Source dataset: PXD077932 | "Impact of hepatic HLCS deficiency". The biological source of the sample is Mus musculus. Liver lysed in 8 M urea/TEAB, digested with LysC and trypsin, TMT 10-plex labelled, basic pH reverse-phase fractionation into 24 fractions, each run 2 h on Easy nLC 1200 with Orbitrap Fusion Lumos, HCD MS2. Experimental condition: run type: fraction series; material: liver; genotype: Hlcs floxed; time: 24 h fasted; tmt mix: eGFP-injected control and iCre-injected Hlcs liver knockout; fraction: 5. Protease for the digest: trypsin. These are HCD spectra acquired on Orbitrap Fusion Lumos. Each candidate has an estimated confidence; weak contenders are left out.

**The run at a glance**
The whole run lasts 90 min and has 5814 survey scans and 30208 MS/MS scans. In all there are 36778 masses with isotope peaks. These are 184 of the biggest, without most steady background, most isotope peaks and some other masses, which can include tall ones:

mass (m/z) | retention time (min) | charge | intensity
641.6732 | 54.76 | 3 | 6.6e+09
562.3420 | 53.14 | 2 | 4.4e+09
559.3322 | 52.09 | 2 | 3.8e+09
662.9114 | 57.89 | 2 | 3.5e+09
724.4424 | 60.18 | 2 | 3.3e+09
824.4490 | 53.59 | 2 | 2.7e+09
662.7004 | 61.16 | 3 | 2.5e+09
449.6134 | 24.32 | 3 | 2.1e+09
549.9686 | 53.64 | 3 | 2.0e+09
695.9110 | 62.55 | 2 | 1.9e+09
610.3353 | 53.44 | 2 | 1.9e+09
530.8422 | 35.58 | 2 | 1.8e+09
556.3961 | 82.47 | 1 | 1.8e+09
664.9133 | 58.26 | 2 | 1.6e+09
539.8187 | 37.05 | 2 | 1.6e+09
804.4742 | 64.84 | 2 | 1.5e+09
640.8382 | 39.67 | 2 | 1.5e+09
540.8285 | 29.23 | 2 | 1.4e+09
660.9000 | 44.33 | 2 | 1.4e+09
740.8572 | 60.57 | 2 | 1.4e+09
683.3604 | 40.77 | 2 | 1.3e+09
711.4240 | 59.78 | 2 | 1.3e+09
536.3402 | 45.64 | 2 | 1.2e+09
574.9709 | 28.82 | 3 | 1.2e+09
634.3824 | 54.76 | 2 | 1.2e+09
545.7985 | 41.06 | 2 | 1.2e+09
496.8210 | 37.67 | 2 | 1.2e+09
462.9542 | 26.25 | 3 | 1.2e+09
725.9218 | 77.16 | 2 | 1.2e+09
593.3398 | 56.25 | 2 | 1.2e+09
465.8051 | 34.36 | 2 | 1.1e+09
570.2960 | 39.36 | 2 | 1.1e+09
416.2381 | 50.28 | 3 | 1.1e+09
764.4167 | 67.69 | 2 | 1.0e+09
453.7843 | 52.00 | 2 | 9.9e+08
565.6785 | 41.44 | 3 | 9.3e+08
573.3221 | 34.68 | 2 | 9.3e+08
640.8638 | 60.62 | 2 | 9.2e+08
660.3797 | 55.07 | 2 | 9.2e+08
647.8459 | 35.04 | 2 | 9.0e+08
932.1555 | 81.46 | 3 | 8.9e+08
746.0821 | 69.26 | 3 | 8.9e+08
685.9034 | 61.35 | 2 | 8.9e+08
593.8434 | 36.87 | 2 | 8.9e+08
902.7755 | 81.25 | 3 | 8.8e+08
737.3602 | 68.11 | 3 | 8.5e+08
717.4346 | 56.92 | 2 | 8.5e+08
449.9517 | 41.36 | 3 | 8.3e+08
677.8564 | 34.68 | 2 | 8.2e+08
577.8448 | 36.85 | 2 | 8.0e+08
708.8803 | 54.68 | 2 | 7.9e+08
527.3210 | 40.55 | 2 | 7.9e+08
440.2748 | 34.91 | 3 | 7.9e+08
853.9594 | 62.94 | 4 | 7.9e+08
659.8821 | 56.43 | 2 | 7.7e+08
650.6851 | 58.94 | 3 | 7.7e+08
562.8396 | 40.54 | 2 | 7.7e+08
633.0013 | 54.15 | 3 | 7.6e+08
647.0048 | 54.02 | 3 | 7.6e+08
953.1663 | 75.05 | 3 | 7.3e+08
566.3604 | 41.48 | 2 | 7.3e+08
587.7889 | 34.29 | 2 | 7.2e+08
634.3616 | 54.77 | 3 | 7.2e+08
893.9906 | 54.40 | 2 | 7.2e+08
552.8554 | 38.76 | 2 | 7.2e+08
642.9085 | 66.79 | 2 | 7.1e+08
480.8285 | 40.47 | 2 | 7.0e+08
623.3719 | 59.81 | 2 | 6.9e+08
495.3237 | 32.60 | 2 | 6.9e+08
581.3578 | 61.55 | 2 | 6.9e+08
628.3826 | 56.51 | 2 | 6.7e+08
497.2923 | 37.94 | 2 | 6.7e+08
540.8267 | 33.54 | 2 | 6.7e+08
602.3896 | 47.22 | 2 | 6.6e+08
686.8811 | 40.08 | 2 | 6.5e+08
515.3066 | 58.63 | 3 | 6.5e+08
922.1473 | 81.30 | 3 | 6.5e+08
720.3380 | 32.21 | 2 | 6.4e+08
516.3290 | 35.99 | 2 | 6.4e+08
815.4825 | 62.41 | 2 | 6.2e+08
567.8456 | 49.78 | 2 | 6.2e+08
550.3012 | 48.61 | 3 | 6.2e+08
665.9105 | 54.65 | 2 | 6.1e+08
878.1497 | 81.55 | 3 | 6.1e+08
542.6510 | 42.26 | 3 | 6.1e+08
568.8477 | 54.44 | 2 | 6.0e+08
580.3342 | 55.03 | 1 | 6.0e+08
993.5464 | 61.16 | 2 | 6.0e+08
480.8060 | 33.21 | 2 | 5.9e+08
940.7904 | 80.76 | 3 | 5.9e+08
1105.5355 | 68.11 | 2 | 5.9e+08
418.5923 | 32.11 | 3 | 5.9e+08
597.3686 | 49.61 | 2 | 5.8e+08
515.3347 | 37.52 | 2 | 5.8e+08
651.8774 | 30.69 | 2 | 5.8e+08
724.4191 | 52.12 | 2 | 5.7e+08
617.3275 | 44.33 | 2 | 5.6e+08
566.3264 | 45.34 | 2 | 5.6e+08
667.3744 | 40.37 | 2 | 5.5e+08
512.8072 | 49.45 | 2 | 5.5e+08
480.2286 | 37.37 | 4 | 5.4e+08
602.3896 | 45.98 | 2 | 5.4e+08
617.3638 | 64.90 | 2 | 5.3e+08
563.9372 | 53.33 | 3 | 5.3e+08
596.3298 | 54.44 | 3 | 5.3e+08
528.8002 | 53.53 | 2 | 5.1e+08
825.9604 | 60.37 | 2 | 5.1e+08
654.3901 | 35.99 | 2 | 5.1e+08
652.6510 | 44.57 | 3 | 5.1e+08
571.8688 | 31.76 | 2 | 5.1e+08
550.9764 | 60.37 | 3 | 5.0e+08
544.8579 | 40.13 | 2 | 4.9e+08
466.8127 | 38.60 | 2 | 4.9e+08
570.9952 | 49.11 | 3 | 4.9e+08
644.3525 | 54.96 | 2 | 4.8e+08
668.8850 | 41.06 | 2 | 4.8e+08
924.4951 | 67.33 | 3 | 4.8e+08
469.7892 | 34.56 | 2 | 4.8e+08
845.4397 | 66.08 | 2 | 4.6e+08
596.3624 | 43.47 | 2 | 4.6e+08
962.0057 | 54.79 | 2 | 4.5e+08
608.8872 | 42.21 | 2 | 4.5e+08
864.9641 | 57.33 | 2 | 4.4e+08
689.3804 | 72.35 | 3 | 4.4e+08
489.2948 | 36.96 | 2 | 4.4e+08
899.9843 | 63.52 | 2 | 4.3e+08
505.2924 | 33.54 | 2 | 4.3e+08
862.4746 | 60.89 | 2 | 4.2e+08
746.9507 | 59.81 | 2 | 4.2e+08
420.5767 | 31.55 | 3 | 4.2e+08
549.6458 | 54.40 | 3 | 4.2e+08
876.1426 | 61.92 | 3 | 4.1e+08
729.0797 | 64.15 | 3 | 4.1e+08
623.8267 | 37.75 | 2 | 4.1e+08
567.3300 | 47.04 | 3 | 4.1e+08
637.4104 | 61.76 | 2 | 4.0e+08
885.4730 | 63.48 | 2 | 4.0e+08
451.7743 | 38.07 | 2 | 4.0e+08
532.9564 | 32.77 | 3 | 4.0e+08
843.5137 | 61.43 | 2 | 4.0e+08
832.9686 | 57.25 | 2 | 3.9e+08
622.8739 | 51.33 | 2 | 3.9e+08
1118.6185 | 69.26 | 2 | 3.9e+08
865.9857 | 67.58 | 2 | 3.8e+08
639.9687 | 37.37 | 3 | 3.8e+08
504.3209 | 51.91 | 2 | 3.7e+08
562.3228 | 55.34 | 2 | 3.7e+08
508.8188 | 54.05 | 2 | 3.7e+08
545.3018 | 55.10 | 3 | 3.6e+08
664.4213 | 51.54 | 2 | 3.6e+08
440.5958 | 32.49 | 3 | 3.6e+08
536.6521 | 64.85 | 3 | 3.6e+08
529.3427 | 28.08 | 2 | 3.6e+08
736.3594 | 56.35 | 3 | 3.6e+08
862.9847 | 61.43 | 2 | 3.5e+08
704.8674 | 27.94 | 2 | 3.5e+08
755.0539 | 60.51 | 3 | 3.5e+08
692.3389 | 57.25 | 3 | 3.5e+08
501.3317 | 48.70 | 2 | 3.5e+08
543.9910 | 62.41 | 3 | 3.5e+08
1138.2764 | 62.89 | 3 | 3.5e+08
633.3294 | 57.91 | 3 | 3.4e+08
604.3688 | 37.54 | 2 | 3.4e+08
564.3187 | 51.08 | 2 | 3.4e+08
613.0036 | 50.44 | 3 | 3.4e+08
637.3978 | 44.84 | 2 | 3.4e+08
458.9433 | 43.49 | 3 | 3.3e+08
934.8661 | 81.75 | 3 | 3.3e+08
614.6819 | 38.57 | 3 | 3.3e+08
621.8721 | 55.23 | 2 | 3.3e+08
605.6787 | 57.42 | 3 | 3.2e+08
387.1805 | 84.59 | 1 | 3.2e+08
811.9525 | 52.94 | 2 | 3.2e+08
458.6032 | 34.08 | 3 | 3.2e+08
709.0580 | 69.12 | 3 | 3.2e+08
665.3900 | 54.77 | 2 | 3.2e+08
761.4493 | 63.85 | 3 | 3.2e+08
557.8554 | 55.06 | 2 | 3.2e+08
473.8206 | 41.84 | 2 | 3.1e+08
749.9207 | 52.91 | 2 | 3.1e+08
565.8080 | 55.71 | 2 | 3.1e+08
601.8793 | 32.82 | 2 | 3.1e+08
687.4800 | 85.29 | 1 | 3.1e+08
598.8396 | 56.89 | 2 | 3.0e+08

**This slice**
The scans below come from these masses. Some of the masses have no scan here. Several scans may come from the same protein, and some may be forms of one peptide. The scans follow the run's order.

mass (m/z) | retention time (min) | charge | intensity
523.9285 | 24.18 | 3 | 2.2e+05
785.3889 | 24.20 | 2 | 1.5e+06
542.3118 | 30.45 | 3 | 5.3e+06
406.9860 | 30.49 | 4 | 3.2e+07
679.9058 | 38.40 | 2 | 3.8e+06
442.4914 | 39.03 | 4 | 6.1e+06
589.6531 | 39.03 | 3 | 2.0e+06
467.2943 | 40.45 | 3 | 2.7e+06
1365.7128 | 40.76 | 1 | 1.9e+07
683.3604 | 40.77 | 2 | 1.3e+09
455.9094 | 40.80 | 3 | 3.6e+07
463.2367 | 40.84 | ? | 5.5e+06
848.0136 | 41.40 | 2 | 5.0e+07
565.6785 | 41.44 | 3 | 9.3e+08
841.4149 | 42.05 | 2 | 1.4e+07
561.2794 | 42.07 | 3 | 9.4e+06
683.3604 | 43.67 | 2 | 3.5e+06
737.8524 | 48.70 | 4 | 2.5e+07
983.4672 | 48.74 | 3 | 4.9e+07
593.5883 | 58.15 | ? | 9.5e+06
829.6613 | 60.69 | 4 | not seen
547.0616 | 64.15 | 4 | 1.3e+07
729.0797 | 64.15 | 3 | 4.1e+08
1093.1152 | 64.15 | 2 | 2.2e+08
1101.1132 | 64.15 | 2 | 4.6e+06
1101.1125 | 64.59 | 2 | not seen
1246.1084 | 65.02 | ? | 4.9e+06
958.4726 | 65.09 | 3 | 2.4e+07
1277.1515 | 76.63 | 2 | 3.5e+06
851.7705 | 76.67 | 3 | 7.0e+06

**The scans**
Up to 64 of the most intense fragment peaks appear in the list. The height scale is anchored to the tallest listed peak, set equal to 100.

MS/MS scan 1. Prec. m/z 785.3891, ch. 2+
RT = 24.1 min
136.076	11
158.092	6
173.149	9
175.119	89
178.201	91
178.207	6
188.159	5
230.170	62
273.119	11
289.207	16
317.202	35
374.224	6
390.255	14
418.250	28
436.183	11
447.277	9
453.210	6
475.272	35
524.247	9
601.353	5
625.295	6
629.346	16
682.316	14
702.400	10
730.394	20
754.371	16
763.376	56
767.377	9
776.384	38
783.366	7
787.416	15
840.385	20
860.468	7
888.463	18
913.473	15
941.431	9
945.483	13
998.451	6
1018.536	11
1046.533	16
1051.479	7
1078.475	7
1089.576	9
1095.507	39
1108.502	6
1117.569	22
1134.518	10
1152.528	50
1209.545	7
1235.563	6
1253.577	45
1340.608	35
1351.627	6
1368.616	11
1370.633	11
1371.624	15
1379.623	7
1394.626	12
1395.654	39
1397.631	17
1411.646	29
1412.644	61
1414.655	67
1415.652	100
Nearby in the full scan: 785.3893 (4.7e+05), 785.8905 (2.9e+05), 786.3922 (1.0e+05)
Candidates: {"[TMT6plex]-STGPGTGTGTAYDR": "99%"}
Source protein: Claudin-3 (Cldn3, Q9Z0G9)
Interpreted peaks:
mz,ion
136.076,imm Y
158.092,y1-NH3
175.119,y1
230.170,intact tag
273.119,y2-NH3
289.207,a1
317.202,b1
390.255,a2
418.250,b2
436.183,y3-NH3
447.277,a3
453.210,y3
475.272,b3
524.247,y4
601.353,a5
625.295,y5
629.346,b5
682.316,y6
702.400,a6
730.394,b6
776.384,prec-H2O(2+)
783.366,y7
787.416,b7
840.385,y8
860.468,a8
888.463,b8
941.431,y9
945.483,b9
998.451,y10
1018.536,a10
1046.533,b10
1078.475,y11-NH3
1089.576,a11
1095.507,y11
1117.569,b11
1134.518,y12-H2O
1152.528,y12
1235.563,y13-H2O
1253.577,y13
1395.654,b13

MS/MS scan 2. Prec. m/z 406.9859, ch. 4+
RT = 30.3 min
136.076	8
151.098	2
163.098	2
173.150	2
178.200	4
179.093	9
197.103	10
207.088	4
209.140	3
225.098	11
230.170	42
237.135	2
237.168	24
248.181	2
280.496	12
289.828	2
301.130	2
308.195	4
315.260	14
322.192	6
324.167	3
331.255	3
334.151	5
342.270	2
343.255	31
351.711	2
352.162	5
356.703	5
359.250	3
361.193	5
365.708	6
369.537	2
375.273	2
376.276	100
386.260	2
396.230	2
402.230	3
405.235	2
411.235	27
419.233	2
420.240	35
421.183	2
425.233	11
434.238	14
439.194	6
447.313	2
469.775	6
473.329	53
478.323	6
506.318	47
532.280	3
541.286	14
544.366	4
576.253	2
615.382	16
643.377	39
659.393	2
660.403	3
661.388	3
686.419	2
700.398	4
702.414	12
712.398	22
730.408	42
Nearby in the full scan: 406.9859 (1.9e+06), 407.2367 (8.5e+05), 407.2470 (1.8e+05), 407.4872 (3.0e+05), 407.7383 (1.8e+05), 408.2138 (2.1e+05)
Candidates: {"[TMT6plex]-IYHSHVDAPK[TMT6plex]": "99%"}
Source protein: Ceruloplasmin (Cp, Q61147)
Interpreted peaks:
mz,ion
136.076,imm Y
197.103,internal HS-CO
207.088,internal HS-H2O
209.140,internal HV-CO
225.098,internal HS
230.170,intact tag
237.135,internal HV
237.168,y2(2+)
289.828,b5(3+)
301.130,internal YH
315.260,a1
322.192,b3(2+)
324.167,internal SHV
343.255,b1
352.162,internal HVD
356.703,b4-H2O(2+)
359.250,y1-NH3
361.193,b7(3+)
365.708,b4(2+)
376.276,y1
425.233,b5-H2O(2+)
434.238,b5(2+)
439.194,internal SHVD
473.329,y2
478.323,a2
506.318,b2
532.280,b7-H2O(2+)
541.286,b7(2+)
544.366,y3
615.382,a3
643.377,b3
659.393,y4
702.414,a4
712.398,b4-H2O
730.408,b4

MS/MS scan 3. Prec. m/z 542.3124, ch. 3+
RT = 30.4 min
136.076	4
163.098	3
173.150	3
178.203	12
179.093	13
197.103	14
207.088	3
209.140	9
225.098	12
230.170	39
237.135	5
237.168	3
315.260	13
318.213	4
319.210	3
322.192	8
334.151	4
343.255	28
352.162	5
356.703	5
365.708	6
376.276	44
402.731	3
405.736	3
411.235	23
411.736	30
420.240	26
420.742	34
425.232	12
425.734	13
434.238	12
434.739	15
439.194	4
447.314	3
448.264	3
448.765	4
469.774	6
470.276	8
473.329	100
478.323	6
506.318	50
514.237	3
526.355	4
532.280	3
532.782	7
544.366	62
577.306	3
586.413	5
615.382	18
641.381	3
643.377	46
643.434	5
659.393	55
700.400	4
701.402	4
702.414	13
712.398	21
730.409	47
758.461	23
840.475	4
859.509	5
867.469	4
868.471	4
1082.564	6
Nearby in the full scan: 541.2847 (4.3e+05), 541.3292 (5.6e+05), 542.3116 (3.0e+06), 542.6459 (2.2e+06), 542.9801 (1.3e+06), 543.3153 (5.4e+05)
The same neutral mass as scan 2, in a different charge state and at about the same time. The peaks in common include scan 2's b4, b4(2+), b5(2+), y1, y2, y2(2+), y3 and y4.
Candidates: {"[TMT6plex]-IYHSHVDAPK[TMT6plex]": "99%"}
Source protein: Ceruloplasmin (Cp, Q61147)
Interpreted peaks:
mz,ion
136.076,imm Y
197.103,internal HS-CO
207.088,internal HS-H2O
209.140,internal HV-CO
225.098,internal HS
230.170,intact tag
237.135,internal HV
237.168,y2(2+)
315.260,a1
322.192,b3(2+)
343.255,b1
352.162,internal HVD
356.703,b4-H2O(2+)
365.708,b4(2+)
376.276,y1
425.232,b5-H2O(2+)
425.734,b5-H2O(2+)+i
434.238,b5(2+)
439.194,internal SHVD
448.264,y6(2+)
448.765,y6(2+)+i
473.329,y2
478.323,a2
506.318,b2
526.355,y3-H2O
532.280,b7-H2O(2+)
544.366,y3
615.382,a3
641.381,y4-H2O
643.377,b3
659.393,y4
702.414,a4
712.398,b4-H2O
730.409,b4
758.461,y5
867.469,b5
868.471,b5+i

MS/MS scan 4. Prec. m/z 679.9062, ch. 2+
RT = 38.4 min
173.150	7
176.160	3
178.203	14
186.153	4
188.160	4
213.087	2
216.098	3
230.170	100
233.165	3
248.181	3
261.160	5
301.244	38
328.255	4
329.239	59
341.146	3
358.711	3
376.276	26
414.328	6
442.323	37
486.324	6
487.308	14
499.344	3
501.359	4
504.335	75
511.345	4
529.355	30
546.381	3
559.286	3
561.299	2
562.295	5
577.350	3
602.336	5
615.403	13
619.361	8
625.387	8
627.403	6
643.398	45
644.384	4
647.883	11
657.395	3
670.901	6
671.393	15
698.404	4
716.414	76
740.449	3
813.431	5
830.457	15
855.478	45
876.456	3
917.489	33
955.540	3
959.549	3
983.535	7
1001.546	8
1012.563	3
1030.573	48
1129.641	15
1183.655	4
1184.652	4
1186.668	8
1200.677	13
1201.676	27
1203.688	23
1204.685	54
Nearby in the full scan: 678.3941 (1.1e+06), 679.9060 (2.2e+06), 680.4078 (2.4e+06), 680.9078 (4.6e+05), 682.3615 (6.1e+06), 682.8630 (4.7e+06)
Candidates: {"[TMT6plex]-VLSNPDQK[TMT6plex]": "99%"}
Source protein: Nuclear factor 1 C-type (Nfic, P70255) (or a close relative)
Interpreted peaks:
mz,ion
213.087,internal PD
230.170,intact tag
301.244,a1
329.239,b1
341.146,internal PDQ
358.711,y4(2+)
376.276,y1
414.328,a2
442.323,b2
486.324,y2-H2O
487.308,y2-NH3
501.359,a3
504.335,y2
511.345,b3-H2O
529.355,b3
602.336,y3-NH3
615.403,a4
619.361,y3
625.387,b4-H2O
643.398,b4
670.901,prec-H2O(2+)
671.393,prec-NH3(2+)
698.404,y4-H2O
716.414,y4
740.449,b5
813.431,y5-NH3
830.457,y5
855.478,b6
917.489,y6
955.540,a7
983.535,b7
1012.563,y7-H2O
1030.573,y7

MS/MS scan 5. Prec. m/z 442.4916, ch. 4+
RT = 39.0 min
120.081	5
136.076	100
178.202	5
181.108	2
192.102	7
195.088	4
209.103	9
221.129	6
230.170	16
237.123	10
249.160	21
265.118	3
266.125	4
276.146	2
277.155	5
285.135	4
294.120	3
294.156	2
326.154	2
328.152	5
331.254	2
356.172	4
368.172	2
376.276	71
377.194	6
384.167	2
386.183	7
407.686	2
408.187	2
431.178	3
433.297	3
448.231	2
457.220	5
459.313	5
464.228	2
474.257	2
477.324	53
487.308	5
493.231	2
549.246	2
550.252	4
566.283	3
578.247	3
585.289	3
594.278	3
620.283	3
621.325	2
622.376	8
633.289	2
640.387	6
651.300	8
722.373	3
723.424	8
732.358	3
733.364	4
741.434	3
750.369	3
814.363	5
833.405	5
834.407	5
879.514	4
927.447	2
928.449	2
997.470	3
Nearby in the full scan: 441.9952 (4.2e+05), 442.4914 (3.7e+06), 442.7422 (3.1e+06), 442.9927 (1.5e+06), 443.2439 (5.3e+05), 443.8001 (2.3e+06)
Candidates: {"IYTFHAHGVTYTK[TMT6plex]": "99%"}
Source protein: Ceruloplasmin (Cp, Q61147)
Interpreted peaks:
mz,ion
120.081,imm F
136.076,imm Y
181.108,internal HA-CO
195.088,internal HG
209.103,internal HA
230.170,intact tag
237.123,internal YT-CO
249.160,a2
265.118,internal YT
266.125,internal AHG
277.155,b2
285.135,internal FH
294.156,internal HGV
356.172,internal FHA
368.172,internal TFH-H2O
376.276,y1
386.183,internal TFH
457.220,internal TFHA
459.313,y2-H2O
464.228,b8(2+)
477.324,y2
493.231,internal FHAH
549.246,internal YTFH
622.376,y3-H2O
640.387,y3
723.424,y4-H2O
733.364,b6
741.434,y4
879.514,y6-H2O
927.447,b8

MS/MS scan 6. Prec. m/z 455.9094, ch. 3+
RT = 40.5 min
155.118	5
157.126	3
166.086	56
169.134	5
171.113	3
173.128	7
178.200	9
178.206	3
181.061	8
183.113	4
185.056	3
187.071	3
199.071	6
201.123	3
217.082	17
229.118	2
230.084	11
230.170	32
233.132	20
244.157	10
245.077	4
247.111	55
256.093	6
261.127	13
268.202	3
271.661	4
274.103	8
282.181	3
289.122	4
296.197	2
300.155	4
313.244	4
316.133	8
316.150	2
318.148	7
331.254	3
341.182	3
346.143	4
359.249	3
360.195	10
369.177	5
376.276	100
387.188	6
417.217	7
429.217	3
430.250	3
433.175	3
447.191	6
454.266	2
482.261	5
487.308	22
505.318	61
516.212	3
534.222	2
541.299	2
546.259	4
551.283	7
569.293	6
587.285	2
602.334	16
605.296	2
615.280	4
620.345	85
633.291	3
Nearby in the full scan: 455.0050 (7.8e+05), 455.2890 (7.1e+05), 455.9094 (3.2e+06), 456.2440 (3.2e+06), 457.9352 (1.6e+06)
Candidates: {"VM[Oxidation]IGESIDEK[TMT6plex]": "99%"}
Source protein: Carbamoyl-phosphate synthase [ammonia], mitochondrial (Cps1, Q8C196)
Interpreted peaks:
mz,ion
171.113,internal IG
173.128,internal SI-CO
183.113,b2-CH4SO
187.071,internal GE
199.071,internal ES-H2O
201.123,internal SI
217.082,internal ES
229.118,internal ID
230.170,intact tag
233.132,internal M[Oxidation]I-CO
244.157,y2-H2O(2+)
245.077,internal DE
247.111,b2
256.093,internal GES-H2O
261.127,internal M[Oxidation]I
274.103,internal GES
296.197,b3-CH4SO
300.155,internal IGE
316.150,internal SID
318.148,internal M[Oxidation]IG
359.249,y1-NH3
360.195,b3
376.276,y1
387.188,internal IGES
417.217,b4
447.191,internal M[Oxidation]IGE
482.261,b5-CH4SO
487.308,y2-H2O
505.318,y2
546.259,b5
569.293,b6-CH4SO
602.334,y3-H2O
605.296,a6
615.280,b6-H2O
620.345,y3
633.291,b6

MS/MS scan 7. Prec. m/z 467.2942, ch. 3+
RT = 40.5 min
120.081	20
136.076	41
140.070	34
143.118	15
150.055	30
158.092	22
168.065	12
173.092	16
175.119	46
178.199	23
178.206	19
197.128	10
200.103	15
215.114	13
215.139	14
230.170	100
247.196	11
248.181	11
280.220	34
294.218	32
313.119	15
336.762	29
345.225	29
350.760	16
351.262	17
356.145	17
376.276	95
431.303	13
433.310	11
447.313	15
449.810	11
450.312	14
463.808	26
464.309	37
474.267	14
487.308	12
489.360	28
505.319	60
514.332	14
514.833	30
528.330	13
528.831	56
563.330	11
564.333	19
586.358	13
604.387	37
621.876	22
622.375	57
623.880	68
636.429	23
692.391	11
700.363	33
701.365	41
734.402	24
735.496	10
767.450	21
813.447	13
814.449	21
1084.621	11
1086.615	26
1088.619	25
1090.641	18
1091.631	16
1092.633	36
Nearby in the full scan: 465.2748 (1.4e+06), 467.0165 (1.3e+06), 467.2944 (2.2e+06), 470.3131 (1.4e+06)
Candidates: {"[TMT6plex]-K[TMT6plex]LPEELGR": "98%"}
Source protein: Spectrin beta chain, non-erythrocytic 1 (Sptbn1, Q62261)
Interpreted peaks:
mz,ion
158.092,y1-NH3
175.119,y1
215.114,y2-NH3
230.170,intact tag
294.218,b1(2+)
345.225,y3
350.760,b2(2+)
463.808,b4(2+)
474.267,y4
528.330,b5(2+)
700.363,y6
813.447,y7

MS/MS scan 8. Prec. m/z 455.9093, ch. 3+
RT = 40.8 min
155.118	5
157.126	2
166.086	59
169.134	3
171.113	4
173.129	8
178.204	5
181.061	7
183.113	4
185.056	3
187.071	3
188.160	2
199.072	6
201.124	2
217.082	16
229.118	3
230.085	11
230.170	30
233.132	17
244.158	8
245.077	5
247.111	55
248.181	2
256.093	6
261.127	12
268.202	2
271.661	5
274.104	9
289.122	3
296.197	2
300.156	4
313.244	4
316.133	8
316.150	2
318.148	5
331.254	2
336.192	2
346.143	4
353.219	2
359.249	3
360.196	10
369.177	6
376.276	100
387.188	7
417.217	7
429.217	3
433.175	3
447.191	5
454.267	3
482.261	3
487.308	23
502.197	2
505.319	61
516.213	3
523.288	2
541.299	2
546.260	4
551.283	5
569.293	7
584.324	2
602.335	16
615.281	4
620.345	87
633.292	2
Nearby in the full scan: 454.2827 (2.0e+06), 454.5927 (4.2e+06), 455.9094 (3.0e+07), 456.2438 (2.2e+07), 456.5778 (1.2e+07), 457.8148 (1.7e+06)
Same precursor as scan 6 and at about the same time. Shared peaks include scan 6's b2, b3, b4, b5, b6, y1, y2 and y3.
Candidates: {"VM[Oxidation]IGESIDEK[TMT6plex]": "99%"}
Source protein: Carbamoyl-phosphate synthase [ammonia], mitochondrial (Cps1, Q8C196)
Interpreted peaks:
mz,ion
171.113,internal IG
173.129,internal SI-CO
183.113,b2-CH4SO
187.071,internal GE
199.072,internal ES-H2O
201.124,internal SI
217.082,internal ES
229.118,internal ID
230.170,intact tag
233.132,internal M[Oxidation]I-CO
244.158,y2-H2O(2+)
245.077,internal DE
247.111,b2
256.093,internal GES-H2O
261.127,internal M[Oxidation]I
274.104,internal GES
296.197,b3-CH4SO
300.156,internal IGE
316.150,internal SID
318.148,internal M[Oxidation]IG
353.219,b4-CH4SO
359.249,y1-NH3
360.196,b3
376.276,y1
387.188,internal IGES
417.217,b4
447.191,internal M[Oxidation]IGE
482.261,b5-CH4SO
487.308,y2-H2O
505.319,y2
546.260,b5
569.293,b6-CH4SO
602.335,y3-H2O
615.281,b6-H2O
620.345,y3
633.292,b6

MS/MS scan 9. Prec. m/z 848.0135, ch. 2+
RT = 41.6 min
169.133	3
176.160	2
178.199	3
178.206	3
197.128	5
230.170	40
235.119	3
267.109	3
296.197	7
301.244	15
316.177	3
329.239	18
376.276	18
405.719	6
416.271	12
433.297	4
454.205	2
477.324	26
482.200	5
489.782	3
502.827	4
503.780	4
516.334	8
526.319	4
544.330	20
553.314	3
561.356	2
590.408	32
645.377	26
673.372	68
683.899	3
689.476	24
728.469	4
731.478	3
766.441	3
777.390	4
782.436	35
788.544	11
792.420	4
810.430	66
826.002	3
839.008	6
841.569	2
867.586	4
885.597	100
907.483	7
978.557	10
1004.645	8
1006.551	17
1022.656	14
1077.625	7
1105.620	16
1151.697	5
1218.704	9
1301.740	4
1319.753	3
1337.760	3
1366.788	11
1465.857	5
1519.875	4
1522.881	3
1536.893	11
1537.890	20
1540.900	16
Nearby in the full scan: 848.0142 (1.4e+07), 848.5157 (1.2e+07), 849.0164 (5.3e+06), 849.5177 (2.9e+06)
Candidates: {"[TMT6plex]-VSQEHPVVLTK[TMT6plex]": "99%"}
Source protein: Carbamoyl-phosphate synthase [ammonia], mitochondrial (Cps1, Q8C196)
Interpreted peaks:
mz,ion
169.133,internal PV-CO
197.128,internal PV
230.170,intact tag
235.119,internal HP
267.109,internal EH
296.197,internal PVV
301.244,a1
329.239,b1
376.276,y1
405.719,b5(2+)
416.271,b2
477.324,y2
482.200,internal SQEH
502.827,y7-H2O(2+)
503.780,b7(2+)
516.334,a3
526.319,b3-H2O
544.330,b3
553.314,b8(2+)
590.408,y3
645.377,a4
673.372,b4
683.899,y10(2+)
689.476,y4
782.436,a5
788.544,y5
792.420,b5-H2O
810.430,b5
839.008,prec-H2O(2+)
867.586,y6-H2O
885.597,y6
907.483,b6
978.557,a7
1004.645,y7-H2O
1006.551,b7
1022.656,y7
1077.625,a8
1105.620,b8
1151.697,y8
1218.704,b9
1301.740,b10-H2O
1319.753,b10
1366.788,y10

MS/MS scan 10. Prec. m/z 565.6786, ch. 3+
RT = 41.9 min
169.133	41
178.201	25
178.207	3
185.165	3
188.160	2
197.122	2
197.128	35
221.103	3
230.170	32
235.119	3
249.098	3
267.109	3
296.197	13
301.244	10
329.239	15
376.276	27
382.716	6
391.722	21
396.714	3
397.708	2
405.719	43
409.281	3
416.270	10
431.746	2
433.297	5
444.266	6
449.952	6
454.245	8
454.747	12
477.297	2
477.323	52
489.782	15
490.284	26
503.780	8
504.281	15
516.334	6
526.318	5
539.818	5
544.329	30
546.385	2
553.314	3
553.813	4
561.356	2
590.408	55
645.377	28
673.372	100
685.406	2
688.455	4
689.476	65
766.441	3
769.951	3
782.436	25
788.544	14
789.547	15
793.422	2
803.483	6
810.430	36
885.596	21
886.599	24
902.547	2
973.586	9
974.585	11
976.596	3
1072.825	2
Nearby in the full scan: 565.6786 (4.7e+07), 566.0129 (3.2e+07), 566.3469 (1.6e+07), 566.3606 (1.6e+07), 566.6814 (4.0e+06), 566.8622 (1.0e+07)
The same neutral mass as scan 9, at another charge and at about the same time. Shared peaks include scan 9's b7(2+), b8(2+), y1, y2, y3, y4, y5 and y6.
Candidates: {"[TMT6plex]-VSQEHPVVLTK[TMT6plex]": "99%"}
Source protein: Carbamoyl-phosphate synthase [ammonia], mitochondrial (Cps1, Q8C196)
Interpreted peaks:
mz,ion
169.133,internal PV-CO
197.128,internal PV
230.170,intact tag
235.119,internal HP
249.098,internal EH-H2O
267.109,internal EH
296.197,internal PVV
301.244,a1
329.239,b1
376.276,y1
396.714,b5-H2O(2+)
405.719,b5(2+)
409.281,internal PVVL
416.270,b2
454.245,b6(2+)
477.323,y2
503.780,b7(2+)
516.334,a3
526.318,b3-H2O
544.329,b3
553.314,b8(2+)
553.813,b8(2+)+i
590.408,y3
645.377,a4
673.372,b4
689.476,y4
782.436,a5
788.544,y5
810.430,b5
885.596,y6
886.599,y6+i

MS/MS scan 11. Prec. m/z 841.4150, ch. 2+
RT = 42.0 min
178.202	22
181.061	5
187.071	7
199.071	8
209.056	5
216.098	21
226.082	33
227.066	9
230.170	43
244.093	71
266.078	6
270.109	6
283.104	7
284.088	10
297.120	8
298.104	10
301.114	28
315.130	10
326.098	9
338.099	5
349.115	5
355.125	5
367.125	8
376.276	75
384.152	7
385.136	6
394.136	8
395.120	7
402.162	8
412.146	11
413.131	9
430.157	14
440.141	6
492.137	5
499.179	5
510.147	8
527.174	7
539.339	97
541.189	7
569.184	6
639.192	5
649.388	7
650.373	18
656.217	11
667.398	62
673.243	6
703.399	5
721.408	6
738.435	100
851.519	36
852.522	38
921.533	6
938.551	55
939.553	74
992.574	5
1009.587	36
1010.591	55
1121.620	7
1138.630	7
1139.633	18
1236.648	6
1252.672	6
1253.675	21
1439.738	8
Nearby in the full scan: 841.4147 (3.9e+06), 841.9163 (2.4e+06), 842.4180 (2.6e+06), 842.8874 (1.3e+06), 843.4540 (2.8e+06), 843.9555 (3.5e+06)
Candidates: {"NEGENEASLAQYK[TMT6plex]": "99%"}
Source protein: Small ribosomal subunit protein mS35 (Mrps35, Q8BJZ4)
Interpreted peaks:
mz,ion
187.071,internal EG
216.098,a2
226.082,b2-H2O
227.066,b2-NH3
230.170,intact tag
244.093,b2
283.104,b3-H2O
284.088,b3-NH3
297.120,internal NEA-H2O
301.114,b3
315.130,internal NEA
376.276,y1
402.162,a4
412.146,b4-H2O
413.131,b4-NH3
430.157,b4
527.174,b5-NH3
539.339,y2
649.388,y3-H2O
650.373,y3-NH3
656.217,b6-NH3
667.398,y3
673.243,b6
721.408,y4-NH3
738.435,y4
851.519,y5
852.522,y5+i
921.533,y6-NH3
938.551,y6
1009.587,y7
1138.630,y8
1252.672,y9

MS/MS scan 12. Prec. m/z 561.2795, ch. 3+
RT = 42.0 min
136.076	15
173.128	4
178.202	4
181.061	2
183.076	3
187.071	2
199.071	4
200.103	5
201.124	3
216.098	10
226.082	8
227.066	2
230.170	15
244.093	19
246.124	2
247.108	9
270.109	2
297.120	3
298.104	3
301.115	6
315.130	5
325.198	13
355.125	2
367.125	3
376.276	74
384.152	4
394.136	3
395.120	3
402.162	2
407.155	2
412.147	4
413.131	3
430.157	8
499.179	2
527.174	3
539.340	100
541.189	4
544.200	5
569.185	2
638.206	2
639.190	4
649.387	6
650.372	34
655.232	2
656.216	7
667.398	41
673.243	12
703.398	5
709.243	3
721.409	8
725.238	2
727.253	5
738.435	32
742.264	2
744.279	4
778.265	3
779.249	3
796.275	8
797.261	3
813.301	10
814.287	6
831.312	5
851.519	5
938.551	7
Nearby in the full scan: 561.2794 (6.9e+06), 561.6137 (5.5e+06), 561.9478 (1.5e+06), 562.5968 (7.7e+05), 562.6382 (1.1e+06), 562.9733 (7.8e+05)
The same neutral mass as scan 11, in a different charge state and at about the same time. Recurring here: that scan's b4, b6, y1, y2, y3, y4, y5 and y6.
Candidates: {"NEGENEASLAQYK[TMT6plex]": "99%"}
Source protein: Small ribosomal subunit protein mS35 (Mrps35, Q8BJZ4)
Interpreted peaks:
mz,ion
136.076,imm Y
173.128,internal SL-CO
187.071,internal EG
200.103,internal AQ
201.124,internal SL
216.098,a2
226.082,b2-H2O
227.066,b2-NH3
230.170,intact tag
244.093,b2
297.120,internal NEA-H2O
301.115,b3
315.130,internal NEA
376.276,y1
402.162,a4
412.147,b4-H2O
413.131,b4-NH3
430.157,b4
527.174,b5-NH3
539.340,y2
544.200,b5
649.387,y3-H2O
650.372,y3-NH3
655.232,b6-H2O
656.216,b6-NH3
667.398,y3
673.243,b6
721.409,y4-NH3
727.253,b7-NH3
738.435,y4
744.279,b7
813.301,b8-H2O
814.287,b8-NH3
831.312,b8
851.519,y5
938.551,y6

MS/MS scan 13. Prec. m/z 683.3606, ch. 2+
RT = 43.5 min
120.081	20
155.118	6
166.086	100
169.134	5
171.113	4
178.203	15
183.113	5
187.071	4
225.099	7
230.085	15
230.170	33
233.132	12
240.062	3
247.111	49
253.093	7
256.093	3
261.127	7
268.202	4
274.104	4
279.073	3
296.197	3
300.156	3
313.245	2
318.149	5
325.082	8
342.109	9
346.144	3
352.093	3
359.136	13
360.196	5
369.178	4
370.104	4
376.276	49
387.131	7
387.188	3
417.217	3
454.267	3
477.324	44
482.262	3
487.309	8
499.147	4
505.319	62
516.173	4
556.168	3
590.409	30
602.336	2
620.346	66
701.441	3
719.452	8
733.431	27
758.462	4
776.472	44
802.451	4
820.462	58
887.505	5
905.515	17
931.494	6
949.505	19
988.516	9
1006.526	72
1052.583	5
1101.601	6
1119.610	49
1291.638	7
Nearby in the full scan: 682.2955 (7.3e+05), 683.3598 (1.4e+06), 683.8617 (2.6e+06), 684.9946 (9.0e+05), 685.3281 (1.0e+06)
Same neutral mass as scan 6, in a different charge state, but 3 min later. Shared peaks include scan 6's b2, b3, b4, y1, y2 and y3.
Candidates: {"VM[Oxidation]IGESIDEK[TMT6plex]": "99%"}
Source protein: Carbamoyl-phosphate synthase [ammonia], mitochondrial (Cps1, Q8C196)
Interpreted peaks:
mz,ion
171.113,internal IG
183.113,b2-CH4SO
187.071,internal GE
230.170,intact tag
233.132,internal M[Oxidation]I-CO
247.111,b2
256.093,internal GES-H2O
261.127,internal M[Oxidation]I
274.104,internal GES
296.197,b3-CH4SO
300.156,internal IGE
318.149,internal M[Oxidation]IG
360.196,b3
376.276,y1
387.188,internal IGES
417.217,b4
482.262,b5-CH4SO
487.309,y2-H2O
505.319,y2
602.336,y3-H2O
620.346,y3
733.431,y4
802.451,y5-H2O
820.462,y5
931.494,y6-H2O
949.505,y6
988.516,y7-H2O
1006.526,y7
1101.601,y8-H2O
1119.610,y8

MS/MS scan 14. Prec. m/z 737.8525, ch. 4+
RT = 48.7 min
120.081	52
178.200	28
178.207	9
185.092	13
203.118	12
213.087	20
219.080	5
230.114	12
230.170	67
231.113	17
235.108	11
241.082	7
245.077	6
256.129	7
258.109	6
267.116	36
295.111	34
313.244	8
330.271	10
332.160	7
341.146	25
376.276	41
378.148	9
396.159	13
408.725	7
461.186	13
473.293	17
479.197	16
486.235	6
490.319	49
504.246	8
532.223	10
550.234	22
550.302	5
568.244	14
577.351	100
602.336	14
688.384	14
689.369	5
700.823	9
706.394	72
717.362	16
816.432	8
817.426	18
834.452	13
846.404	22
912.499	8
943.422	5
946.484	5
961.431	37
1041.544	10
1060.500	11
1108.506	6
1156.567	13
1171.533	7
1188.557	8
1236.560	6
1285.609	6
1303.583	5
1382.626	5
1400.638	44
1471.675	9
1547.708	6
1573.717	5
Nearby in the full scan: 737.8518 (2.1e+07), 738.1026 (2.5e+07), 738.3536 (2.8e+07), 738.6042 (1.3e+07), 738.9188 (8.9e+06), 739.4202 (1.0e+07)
Candidates: {"M[Oxidation]FTTAPDQVDK[TMT6plex]EDEDFQESNK[TMT6plex]": "90%"}
Source protein: Ceruloplasmin (Cp, Q61147)
Interpreted peaks:
mz,ion
120.081,imm F
185.092,internal PD-CO
213.087,internal PD
230.114,internal QE-CO
230.170,intact tag
231.113,b2-CH4SO
245.077,internal ED
258.109,internal QE
267.116,a2
295.111,b2
332.160,b3-CH4SO
341.146,internal PDQ
376.276,y1
378.148,b3-H2O
396.159,b3
408.725,y5-H2O(2+)
473.293,y2-NH3
479.197,b4-H2O
490.319,y2
504.246,b5-CH4SO
550.234,b5-H2O
568.244,b5
577.351,y3
602.336,internal DK[TMT6plex]E
688.384,y4-H2O
689.369,y4-NH3
706.394,y4
717.362,internal DK[TMT6plex]ED
817.426,y5-NH3
834.452,y5
912.499,internal PDQVDK[TMT6plex]

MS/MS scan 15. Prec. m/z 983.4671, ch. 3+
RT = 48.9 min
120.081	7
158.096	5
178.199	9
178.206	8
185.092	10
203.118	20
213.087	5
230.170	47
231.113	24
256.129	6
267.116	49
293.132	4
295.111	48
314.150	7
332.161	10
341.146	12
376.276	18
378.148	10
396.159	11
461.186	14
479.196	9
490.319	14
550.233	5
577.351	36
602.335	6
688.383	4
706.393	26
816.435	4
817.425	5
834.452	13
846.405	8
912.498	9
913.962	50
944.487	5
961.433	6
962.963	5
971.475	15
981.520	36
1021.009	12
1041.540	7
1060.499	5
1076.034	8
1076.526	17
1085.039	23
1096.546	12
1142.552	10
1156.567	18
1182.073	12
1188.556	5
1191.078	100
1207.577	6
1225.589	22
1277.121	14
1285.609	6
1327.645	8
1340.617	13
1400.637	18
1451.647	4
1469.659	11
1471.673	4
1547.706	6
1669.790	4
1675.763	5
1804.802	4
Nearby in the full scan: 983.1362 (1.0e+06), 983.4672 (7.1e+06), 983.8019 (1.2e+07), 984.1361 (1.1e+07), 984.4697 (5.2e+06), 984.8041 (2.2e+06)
Same neutral mass as scan 14, at another charge and at about the same time. The peaks in common include scan 14's b2, b3, y1, y2, y3, y4 and y5.
Candidates: {"M[Oxidation]FTTAPDQVDK[TMT6plex]EDEDFQESNK[TMT6plex]": "99%"}
Source protein: Ceruloplasmin (Cp, Q61147)
Interpreted peaks:
mz,ion
120.081,imm F
185.092,internal PD-CO
213.087,internal PD
230.170,intact tag
231.113,b2-CH4SO
267.116,a2
295.111,b2
332.161,b3-CH4SO
341.146,internal PDQ
376.276,y1
378.148,b3-H2O
396.159,b3
479.196,b4-H2O
490.319,y2
550.233,b5-H2O
577.351,y3
602.335,internal DK[TMT6plex]E
688.383,y4-H2O
706.393,y4
816.435,y5-H2O
817.425,y5-NH3
834.452,y5
912.498,internal PDQVDK[TMT6plex]
913.962,y11(2+)
962.963,y12-NH3(2+)
971.475,y12(2+)
981.520,y6
1021.009,y13(2+)
1076.034,y14-H2O(2+)
1076.526,y14-NH3(2+)
1085.039,y14(2+)
1096.546,y7
1142.552,y15(2+)
1182.073,y16-H2O(2+)
1191.078,y16(2+)
1207.577,y8-H2O
1225.589,y8
1277.121,y18(2+)
1327.645,y19(2+)
1340.617,y9
1451.647,y10-H2O
1469.659,y10

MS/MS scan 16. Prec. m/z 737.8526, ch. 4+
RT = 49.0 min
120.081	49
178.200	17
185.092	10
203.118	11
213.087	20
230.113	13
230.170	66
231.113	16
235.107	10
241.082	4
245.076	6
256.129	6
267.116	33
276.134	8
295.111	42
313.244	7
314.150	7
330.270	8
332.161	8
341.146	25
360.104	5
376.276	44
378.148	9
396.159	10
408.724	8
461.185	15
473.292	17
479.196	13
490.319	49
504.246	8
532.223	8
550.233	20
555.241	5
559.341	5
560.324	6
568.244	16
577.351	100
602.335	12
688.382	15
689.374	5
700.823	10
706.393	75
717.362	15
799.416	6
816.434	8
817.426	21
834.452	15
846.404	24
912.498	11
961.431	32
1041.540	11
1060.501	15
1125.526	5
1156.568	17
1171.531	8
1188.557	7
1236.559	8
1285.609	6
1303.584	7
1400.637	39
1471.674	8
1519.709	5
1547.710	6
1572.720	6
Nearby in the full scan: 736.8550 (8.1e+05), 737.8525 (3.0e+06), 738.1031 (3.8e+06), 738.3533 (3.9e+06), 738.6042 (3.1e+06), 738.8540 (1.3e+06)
Same precursor as scan 14 and at about the same time. Shared peaks include that scan's b2, b3, b5, y1, y2, y3, y4 and y5.
Candidates: {"M[Oxidation]FTTAPDQVDK[TMT6plex]EDEDFQESNK[TMT6plex]": "90%"}
Source protein: Ceruloplasmin (Cp, Q61147)
Interpreted peaks:
mz,ion
120.081,imm F
185.092,internal PD-CO
213.087,internal PD
230.170,intact tag
231.113,b2-CH4SO
245.076,internal ED
267.116,a2
276.134,internal FQ
295.111,b2
332.161,b3-CH4SO
341.146,internal PDQ
360.104,internal DED
376.276,y1
378.148,b3-H2O
396.159,b3
408.724,y5-H2O(2+)
473.292,y2-NH3
479.196,b4-H2O
490.319,y2
504.246,b5-CH4SO
550.233,b5-H2O
555.241,internal PDQVD
559.341,y3-H2O
560.324,y3-NH3
568.244,b5
577.351,y3
602.335,internal DK[TMT6plex]E
688.382,y4-H2O
689.374,y4-NH3
706.393,y4
717.362,internal DK[TMT6plex]ED
816.434,y5-H2O
817.426,y5-NH3
834.452,y5
912.498,internal PDQVDK[TMT6plex]

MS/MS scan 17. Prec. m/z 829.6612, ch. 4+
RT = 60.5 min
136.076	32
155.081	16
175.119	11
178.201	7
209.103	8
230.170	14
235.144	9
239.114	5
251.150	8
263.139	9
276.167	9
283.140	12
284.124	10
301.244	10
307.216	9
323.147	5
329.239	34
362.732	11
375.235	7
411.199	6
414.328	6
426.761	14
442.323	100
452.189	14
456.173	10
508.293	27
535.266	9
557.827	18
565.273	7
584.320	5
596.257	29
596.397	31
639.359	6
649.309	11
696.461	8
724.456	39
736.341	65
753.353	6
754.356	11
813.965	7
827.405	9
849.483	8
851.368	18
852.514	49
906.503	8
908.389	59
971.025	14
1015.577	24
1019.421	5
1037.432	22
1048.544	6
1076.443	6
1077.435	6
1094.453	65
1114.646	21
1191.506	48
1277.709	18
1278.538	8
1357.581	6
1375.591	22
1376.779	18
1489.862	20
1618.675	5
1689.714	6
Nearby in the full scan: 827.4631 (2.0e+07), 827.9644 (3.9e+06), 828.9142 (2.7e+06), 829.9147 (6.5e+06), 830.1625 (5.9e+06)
Candidates: {"[TMT6plex]-VLPGQQYVYVLHANEPSPGEGDSNC[Carbamidomethyl]VTR": "99%"}
Source protein: Ceruloplasmin (Cp, Q61147)
Interpreted peaks:
mz,ion
136.076,imm Y
155.081,internal PG
175.119,y1
209.103,internal HA
230.170,intact tag
235.144,internal YV-CO
251.150,internal LH
263.139,internal YV
276.167,y2
283.140,internal PGQ
284.124,internal PGE
301.244,a1
323.147,internal HAN
329.239,b1
375.235,y3
411.199,internal PGQQ
414.328,a2
442.323,b2
452.189,internal HANE
456.173,internal PGEGD
535.266,y4
596.257,y11(2+)
596.397,b4
649.309,y5
696.461,a5
724.456,b5
736.341,y6
813.965,b12(2+)
849.483,b13(2+)
851.368,y7
852.514,b6
906.503,b14(2+)
908.389,y8
971.025,b15(2+)
1015.577,b7
1019.421,y9-H2O
1037.432,y9
1076.443,y10-H2O
1077.435,y10-NH3
1094.453,y10
1114.646,b8
1191.506,y11
1277.709,b9
1278.538,y12
1357.581,y13-H2O
1375.591,y13
1376.779,b10
1489.862,b11
1618.675,y15
1689.714,y16

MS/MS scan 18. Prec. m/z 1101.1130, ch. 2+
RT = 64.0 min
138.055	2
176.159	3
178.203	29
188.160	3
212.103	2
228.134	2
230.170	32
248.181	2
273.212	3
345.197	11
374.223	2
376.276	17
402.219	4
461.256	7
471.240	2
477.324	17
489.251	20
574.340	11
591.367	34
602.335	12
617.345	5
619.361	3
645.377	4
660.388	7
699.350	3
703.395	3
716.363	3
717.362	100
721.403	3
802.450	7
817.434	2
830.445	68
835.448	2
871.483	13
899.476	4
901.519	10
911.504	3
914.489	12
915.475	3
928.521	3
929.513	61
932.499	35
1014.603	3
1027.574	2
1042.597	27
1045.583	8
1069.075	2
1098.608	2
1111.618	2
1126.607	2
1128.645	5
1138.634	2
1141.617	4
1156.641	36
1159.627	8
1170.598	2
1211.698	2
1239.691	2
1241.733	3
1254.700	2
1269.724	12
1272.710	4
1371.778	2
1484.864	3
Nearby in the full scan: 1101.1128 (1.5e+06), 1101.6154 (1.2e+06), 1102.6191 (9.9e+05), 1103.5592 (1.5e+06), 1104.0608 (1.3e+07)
Candidates: no confident match

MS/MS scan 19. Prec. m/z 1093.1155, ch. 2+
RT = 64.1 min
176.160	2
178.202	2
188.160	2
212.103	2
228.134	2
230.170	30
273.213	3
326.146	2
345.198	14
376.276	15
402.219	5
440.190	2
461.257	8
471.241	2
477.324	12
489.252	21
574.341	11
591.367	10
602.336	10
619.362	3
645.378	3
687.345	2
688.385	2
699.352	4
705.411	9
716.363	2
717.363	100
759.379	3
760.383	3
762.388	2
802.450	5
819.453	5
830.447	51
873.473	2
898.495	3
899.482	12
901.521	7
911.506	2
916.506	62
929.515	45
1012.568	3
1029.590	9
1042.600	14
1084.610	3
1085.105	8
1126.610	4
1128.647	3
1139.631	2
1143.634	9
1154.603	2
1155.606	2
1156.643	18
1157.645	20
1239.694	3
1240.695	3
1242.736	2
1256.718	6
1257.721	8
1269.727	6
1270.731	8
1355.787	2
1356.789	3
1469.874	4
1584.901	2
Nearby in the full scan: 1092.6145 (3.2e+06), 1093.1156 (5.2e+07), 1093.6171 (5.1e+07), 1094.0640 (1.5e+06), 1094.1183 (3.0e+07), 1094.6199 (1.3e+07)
Candidates: {"[TMT6plex]-DGSIDLVINLPNNNTK[TMT6plex]": "99%"}
Source protein: Carbamoyl-phosphate synthase [ammonia], mitochondrial (Cps1, Q8C196)
Interpreted peaks:
mz,ion
212.103,internal PN
228.134,internal IN
230.170,intact tag
326.146,internal PNN
345.198,b1
376.276,y1
402.219,b2
440.190,internal PNNN
461.257,a3
471.241,b3-H2O
477.324,y2
489.252,b3
574.341,y3-NH3
591.367,y3
602.336,b4
688.385,y4-NH3
699.352,b5-H2O
705.411,y4
717.363,b5
802.450,a6
819.453,y5
830.447,b6
898.495,y6-H2O
899.482,y6-NH3
901.521,a7
911.506,b7-H2O
916.506,y6
929.515,b7
1012.568,y7-NH3
1029.590,y7
1042.600,b8
1084.610,prec-NH3(2+)
1126.610,y8-NH3
1128.647,a9
1143.634,y8
1156.643,b9
1157.645,b9+i
1239.694,y9-NH3
1240.695,y9-NH3+i
1256.718,y9
1257.721,y9+i
1269.727,b10
1270.731,b10+i
1355.787,y10

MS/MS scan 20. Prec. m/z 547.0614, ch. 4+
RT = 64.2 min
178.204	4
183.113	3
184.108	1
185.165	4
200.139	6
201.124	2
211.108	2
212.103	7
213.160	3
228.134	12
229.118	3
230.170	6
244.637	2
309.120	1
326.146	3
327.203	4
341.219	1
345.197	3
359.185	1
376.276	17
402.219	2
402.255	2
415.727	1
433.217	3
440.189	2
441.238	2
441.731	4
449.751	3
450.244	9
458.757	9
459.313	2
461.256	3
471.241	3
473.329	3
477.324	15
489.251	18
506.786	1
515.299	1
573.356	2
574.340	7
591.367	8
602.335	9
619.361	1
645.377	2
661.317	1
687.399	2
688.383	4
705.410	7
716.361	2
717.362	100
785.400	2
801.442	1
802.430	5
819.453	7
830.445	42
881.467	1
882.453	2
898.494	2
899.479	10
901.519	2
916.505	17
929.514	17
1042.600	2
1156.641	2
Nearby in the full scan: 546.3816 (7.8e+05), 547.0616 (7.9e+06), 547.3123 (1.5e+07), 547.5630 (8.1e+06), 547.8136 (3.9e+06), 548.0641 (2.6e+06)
Same neutral mass as scan 19, in a different charge state and at about the same time. Shared peaks include scan 19's b8, b9, y1, y2, y3, y4, y5 and y6.
Candidates: {"[TMT6plex]-DGSIDLVINLPNNNTK[TMT6plex]": "99%"}
Source protein: Carbamoyl-phosphate synthase [ammonia], mitochondrial (Cps1, Q8C196)
Interpreted peaks:
mz,ion
183.113,internal SI-H2O
184.108,internal PN-CO
185.165,internal LV-CO
200.139,internal IN-CO
201.124,internal SI
212.103,internal PN
213.160,internal LV
228.134,internal IN
229.118,internal ID
230.170,intact tag
326.146,internal PNN
327.203,internal VIN
341.219,internal INL
345.197,b1
376.276,y1
402.219,b2
440.189,internal PNNN
449.751,y6-H2O(2+)
450.244,y6-NH3(2+)
458.757,y6(2+)
459.313,y2-H2O
461.256,a3
471.241,b3-H2O
477.324,y2
489.251,b3
506.786,y7-NH3(2+)
515.299,y7(2+)
573.356,y3-H2O
574.340,y3-NH3
591.367,y3
602.335,b4
687.399,y4-H2O
688.383,y4-NH3
705.410,y4
717.362,b5
801.442,y5-H2O
802.430,y5-NH3
819.453,y5
830.445,b6
898.494,y6-H2O
899.479,y6-NH3
901.519,a7
916.505,y6
929.514,b7
1042.600,b8
1156.641,b9

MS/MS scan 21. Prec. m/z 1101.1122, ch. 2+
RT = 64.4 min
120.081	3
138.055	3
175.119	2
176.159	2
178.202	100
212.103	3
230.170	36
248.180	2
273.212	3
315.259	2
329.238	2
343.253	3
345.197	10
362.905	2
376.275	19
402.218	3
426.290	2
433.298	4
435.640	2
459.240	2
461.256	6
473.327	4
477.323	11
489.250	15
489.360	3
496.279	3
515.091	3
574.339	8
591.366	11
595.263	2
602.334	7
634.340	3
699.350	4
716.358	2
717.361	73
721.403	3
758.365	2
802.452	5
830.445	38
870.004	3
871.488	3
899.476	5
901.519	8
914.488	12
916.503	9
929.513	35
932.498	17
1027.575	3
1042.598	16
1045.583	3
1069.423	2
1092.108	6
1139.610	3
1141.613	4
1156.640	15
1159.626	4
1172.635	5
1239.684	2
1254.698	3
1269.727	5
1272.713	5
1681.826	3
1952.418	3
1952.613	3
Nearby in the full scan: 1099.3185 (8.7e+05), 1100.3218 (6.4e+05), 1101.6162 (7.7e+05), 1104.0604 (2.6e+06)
Candidates: {"[TMT6plex]-DGSIDLVINLP[Oxidation]NNNTK[TMT6plex]": "45%", "another sequence or form": "55%"}
Source protein: Carbamoyl-phosphate synthase [ammonia], mitochondrial (Cps1, Q8C196), if the peptide is right
Interpreted peaks:
mz,ion
230.170,intact tag
345.197,b1
376.275,y1
402.218,b2
461.256,a3
477.323,y2
489.250,b3
574.339,y3-NH3
591.366,y3
602.334,b4
699.350,b5-H2O
717.361,b5
802.452,a6
830.445,b6
901.519,a7
914.488,y6-H2O
929.513,b7
932.498,y6
1027.575,y7-H2O
1042.598,b8
1045.583,y7
1092.108,prec-H2O(2+)
1139.610,b9-NH3
1141.613,y8-H2O
1156.640,b9
1159.626,y8
1254.698,y9-H2O
1269.727,b10
1272.713,y9

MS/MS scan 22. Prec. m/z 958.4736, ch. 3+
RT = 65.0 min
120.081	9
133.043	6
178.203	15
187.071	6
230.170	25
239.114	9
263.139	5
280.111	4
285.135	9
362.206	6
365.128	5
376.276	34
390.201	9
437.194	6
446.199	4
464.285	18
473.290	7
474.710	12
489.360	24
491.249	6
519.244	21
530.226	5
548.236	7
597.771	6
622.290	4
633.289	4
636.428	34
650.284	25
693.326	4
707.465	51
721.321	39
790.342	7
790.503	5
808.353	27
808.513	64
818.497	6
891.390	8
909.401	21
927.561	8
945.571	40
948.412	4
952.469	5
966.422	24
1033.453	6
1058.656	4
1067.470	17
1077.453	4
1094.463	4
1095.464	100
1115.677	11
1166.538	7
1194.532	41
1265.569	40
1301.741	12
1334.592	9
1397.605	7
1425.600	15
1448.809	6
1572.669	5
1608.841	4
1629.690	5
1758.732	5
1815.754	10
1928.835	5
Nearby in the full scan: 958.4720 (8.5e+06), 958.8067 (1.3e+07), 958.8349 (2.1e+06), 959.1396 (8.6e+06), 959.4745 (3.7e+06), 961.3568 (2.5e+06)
Candidates: {"[TMT6plex]-C[Carbamidomethyl]EMASTGEVAC[Carbamidomethyl]FGEGIHTAFLK[TMT6plex]": "99%"}
Source protein: Carbamoyl-phosphate synthase [ammonia], mitochondrial (Cps1, Q8C196)
Interpreted peaks:
mz,ion
120.081,imm F
133.043,imm C(cam)
187.071,internal GE
230.170,intact tag
239.114,internal HT
362.206,a1
365.128,internal C[Carbamidomethyl]FG
376.276,y1
390.201,b1
464.285,y6-H2O(2+)
473.290,y6(2+)
489.360,y2
491.249,a2
519.244,b2
622.290,a3
636.428,y3
650.284,b3
693.326,a4
707.465,y4
721.321,b4
790.342,b5-H2O
790.503,y5-H2O
808.353,b5
808.513,y5
891.390,b6-H2O
909.401,b6
927.561,y6-H2O
945.571,y6
948.412,b7-H2O
952.469,prec-H2O(3+)
966.422,b7
1033.453,b17(2+)
1058.656,y7
1067.470,a8
1077.453,b8-H2O
1095.464,b8
1115.677,y8
1166.538,a9
1194.532,b9
1265.569,b10
1301.741,y10
1397.605,a11
1425.600,b11
1448.809,y11
1572.669,b12
1608.841,y12
1629.690,b13
1758.732,b14
1815.754,b15
1928.835,b16

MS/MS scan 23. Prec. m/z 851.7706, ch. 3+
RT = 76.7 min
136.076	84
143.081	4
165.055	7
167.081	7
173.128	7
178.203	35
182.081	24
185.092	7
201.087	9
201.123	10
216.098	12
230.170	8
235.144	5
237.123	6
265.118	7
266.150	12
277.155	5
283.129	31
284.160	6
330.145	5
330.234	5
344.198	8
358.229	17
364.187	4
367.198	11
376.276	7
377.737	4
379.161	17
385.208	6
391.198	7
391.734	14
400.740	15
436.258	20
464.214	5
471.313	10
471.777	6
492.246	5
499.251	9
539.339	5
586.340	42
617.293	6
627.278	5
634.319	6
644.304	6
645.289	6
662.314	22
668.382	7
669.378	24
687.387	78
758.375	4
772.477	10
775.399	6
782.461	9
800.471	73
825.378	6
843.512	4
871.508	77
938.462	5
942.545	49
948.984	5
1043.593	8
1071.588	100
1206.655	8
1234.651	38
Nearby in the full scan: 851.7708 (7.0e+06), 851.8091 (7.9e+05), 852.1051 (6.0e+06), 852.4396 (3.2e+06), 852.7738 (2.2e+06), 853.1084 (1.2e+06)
Candidates: {"[TMT6plex]-QIDTLAAEYPSVTNYLYVTY": "99%"}
Source protein: Carbamoyl-phosphate synthase [ammonia], mitochondrial (Cps1, Q8C196)
Interpreted peaks:
mz,ion
136.076,imm Y
143.081,internal AA
167.081,internal PS-H2O
173.128,internal VT-CO
182.081,y1
185.092,internal PS
201.087,internal AE
201.123,internal VT
216.098,internal TN
230.170,intact tag
265.118,y2-H2O
266.150,internal PSV-H2O
277.155,internal YL
283.129,y2
284.160,internal PSV
330.234,a1
358.229,b1
364.187,y3-H2O
379.161,internal TNY
385.208,internal LAAE
391.198,internal NYL
471.313,b2
492.246,internal TNYL
499.251,internal PSVTN
586.340,b3
662.314,internal PSVTNY
669.378,b4-H2O
687.387,b4
772.477,a5
782.461,b5-H2O
800.471,b5
843.512,a6
871.508,b6
942.545,b7
1043.593,a8
1071.588,b8
1206.655,a9
1234.651,b9

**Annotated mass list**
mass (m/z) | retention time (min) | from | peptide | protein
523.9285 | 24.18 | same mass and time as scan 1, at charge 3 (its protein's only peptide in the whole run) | [TMT6plex]-STGPGTGTGTAYDR | Cldn3 (rests on one peptide)
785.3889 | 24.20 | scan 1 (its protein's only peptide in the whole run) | [TMT6plex]-STGPGTGTGTAYDR | Cldn3 (rests on one peptide)
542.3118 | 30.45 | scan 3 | [TMT6plex]-IYHSHVDAPK[TMT6plex] | Cp
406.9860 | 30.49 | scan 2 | [TMT6plex]-IYHSHVDAPK[TMT6plex] | Cp
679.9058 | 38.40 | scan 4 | [TMT6plex]-VLSNPDQK[TMT6plex] | Nfic (or a close relative)
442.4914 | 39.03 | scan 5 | IYTFHAHGVTYTK[TMT6plex] | Cp
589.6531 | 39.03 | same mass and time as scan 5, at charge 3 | IYTFHAHGVTYTK[TMT6plex] | Cp
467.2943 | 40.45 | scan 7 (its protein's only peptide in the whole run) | [TMT6plex]-K[TMT6plex]LPEELGR | Sptbn1 (rests on one peptide)
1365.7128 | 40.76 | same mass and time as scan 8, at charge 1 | VM[Oxidation]IGESIDEK[TMT6plex] | Cps1
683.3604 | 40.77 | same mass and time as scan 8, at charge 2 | VM[Oxidation]IGESIDEK[TMT6plex] | Cps1
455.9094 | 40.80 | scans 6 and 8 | VM[Oxidation]IGESIDEK[TMT6plex] | Cps1
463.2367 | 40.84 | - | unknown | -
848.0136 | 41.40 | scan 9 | [TMT6plex]-VSQEHPVVLTK[TMT6plex] | Cps1
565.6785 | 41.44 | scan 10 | [TMT6plex]-VSQEHPVVLTK[TMT6plex] | Cps1
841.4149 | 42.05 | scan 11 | NEGENEASLAQYK[TMT6plex] | Mrps35
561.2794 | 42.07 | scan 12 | NEGENEASLAQYK[TMT6plex] | Mrps35
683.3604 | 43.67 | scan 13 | VM[Oxidation]IGESIDEK[TMT6plex] | Cps1
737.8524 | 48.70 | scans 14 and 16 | M[Oxidation]FTTAPDQVDK[TMT6plex]EDEDFQESNK[TMT6plex] | Cp
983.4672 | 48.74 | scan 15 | M[Oxidation]FTTAPDQVDK[TMT6plex]EDEDFQESNK[TMT6plex] | Cp
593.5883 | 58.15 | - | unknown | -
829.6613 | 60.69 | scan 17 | [TMT6plex]-VLPGQQYVYVLHANEPSPGEGDSNC[Carbamidomethyl]VTR | Cp
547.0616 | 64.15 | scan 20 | [TMT6plex]-DGSIDLVINLPNNNTK[TMT6plex] | Cps1
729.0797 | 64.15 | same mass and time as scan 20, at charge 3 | [TMT6plex]-DGSIDLVINLPNNNTK[TMT6plex] | Cps1
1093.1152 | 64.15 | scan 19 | [TMT6plex]-DGSIDLVINLPNNNTK[TMT6plex] | Cps1
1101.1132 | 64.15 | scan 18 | unknown | -
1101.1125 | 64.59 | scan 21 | [TMT6plex]-DGSIDLVINLP[Oxidation]NNNTK[TMT6plex] (only a guess) | Cps1, if the peptide is right
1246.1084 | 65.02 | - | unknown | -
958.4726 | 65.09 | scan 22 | [TMT6plex]-C[Carbamidomethyl]EMASTGEVAC[Carbamidomethyl]FGEGIHTAFLK[TMT6plex] | Cps1
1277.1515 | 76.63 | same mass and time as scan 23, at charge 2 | [TMT6plex]-QIDTLAAEYPSVTNYLYVTY | Cps1
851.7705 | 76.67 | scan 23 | [TMT6plex]-QIDTLAAEYPSVTNYLYVTY | Cps1

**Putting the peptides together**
- Scans 2, 3, 5, 14, 15, 16 and 17: 4 peptides of Ceruloplasmin (Cp, Q61147). These scans cover residues 116-128, 149-186 and 594-614 of its 1061 residues.
- Scans 6, 8, 9, 10, 13, 19, 20, 22 and 23: 5 peptides of Carbamoyl-phosphate synthase [ammonia], mitochondrial (Cps1, Q8C196). These scans cover residues 943-962, 1158-1168, 1282-1291, 1327-1348 and 1429-1444 of its 1500 residues. Scan 21 may belong here too.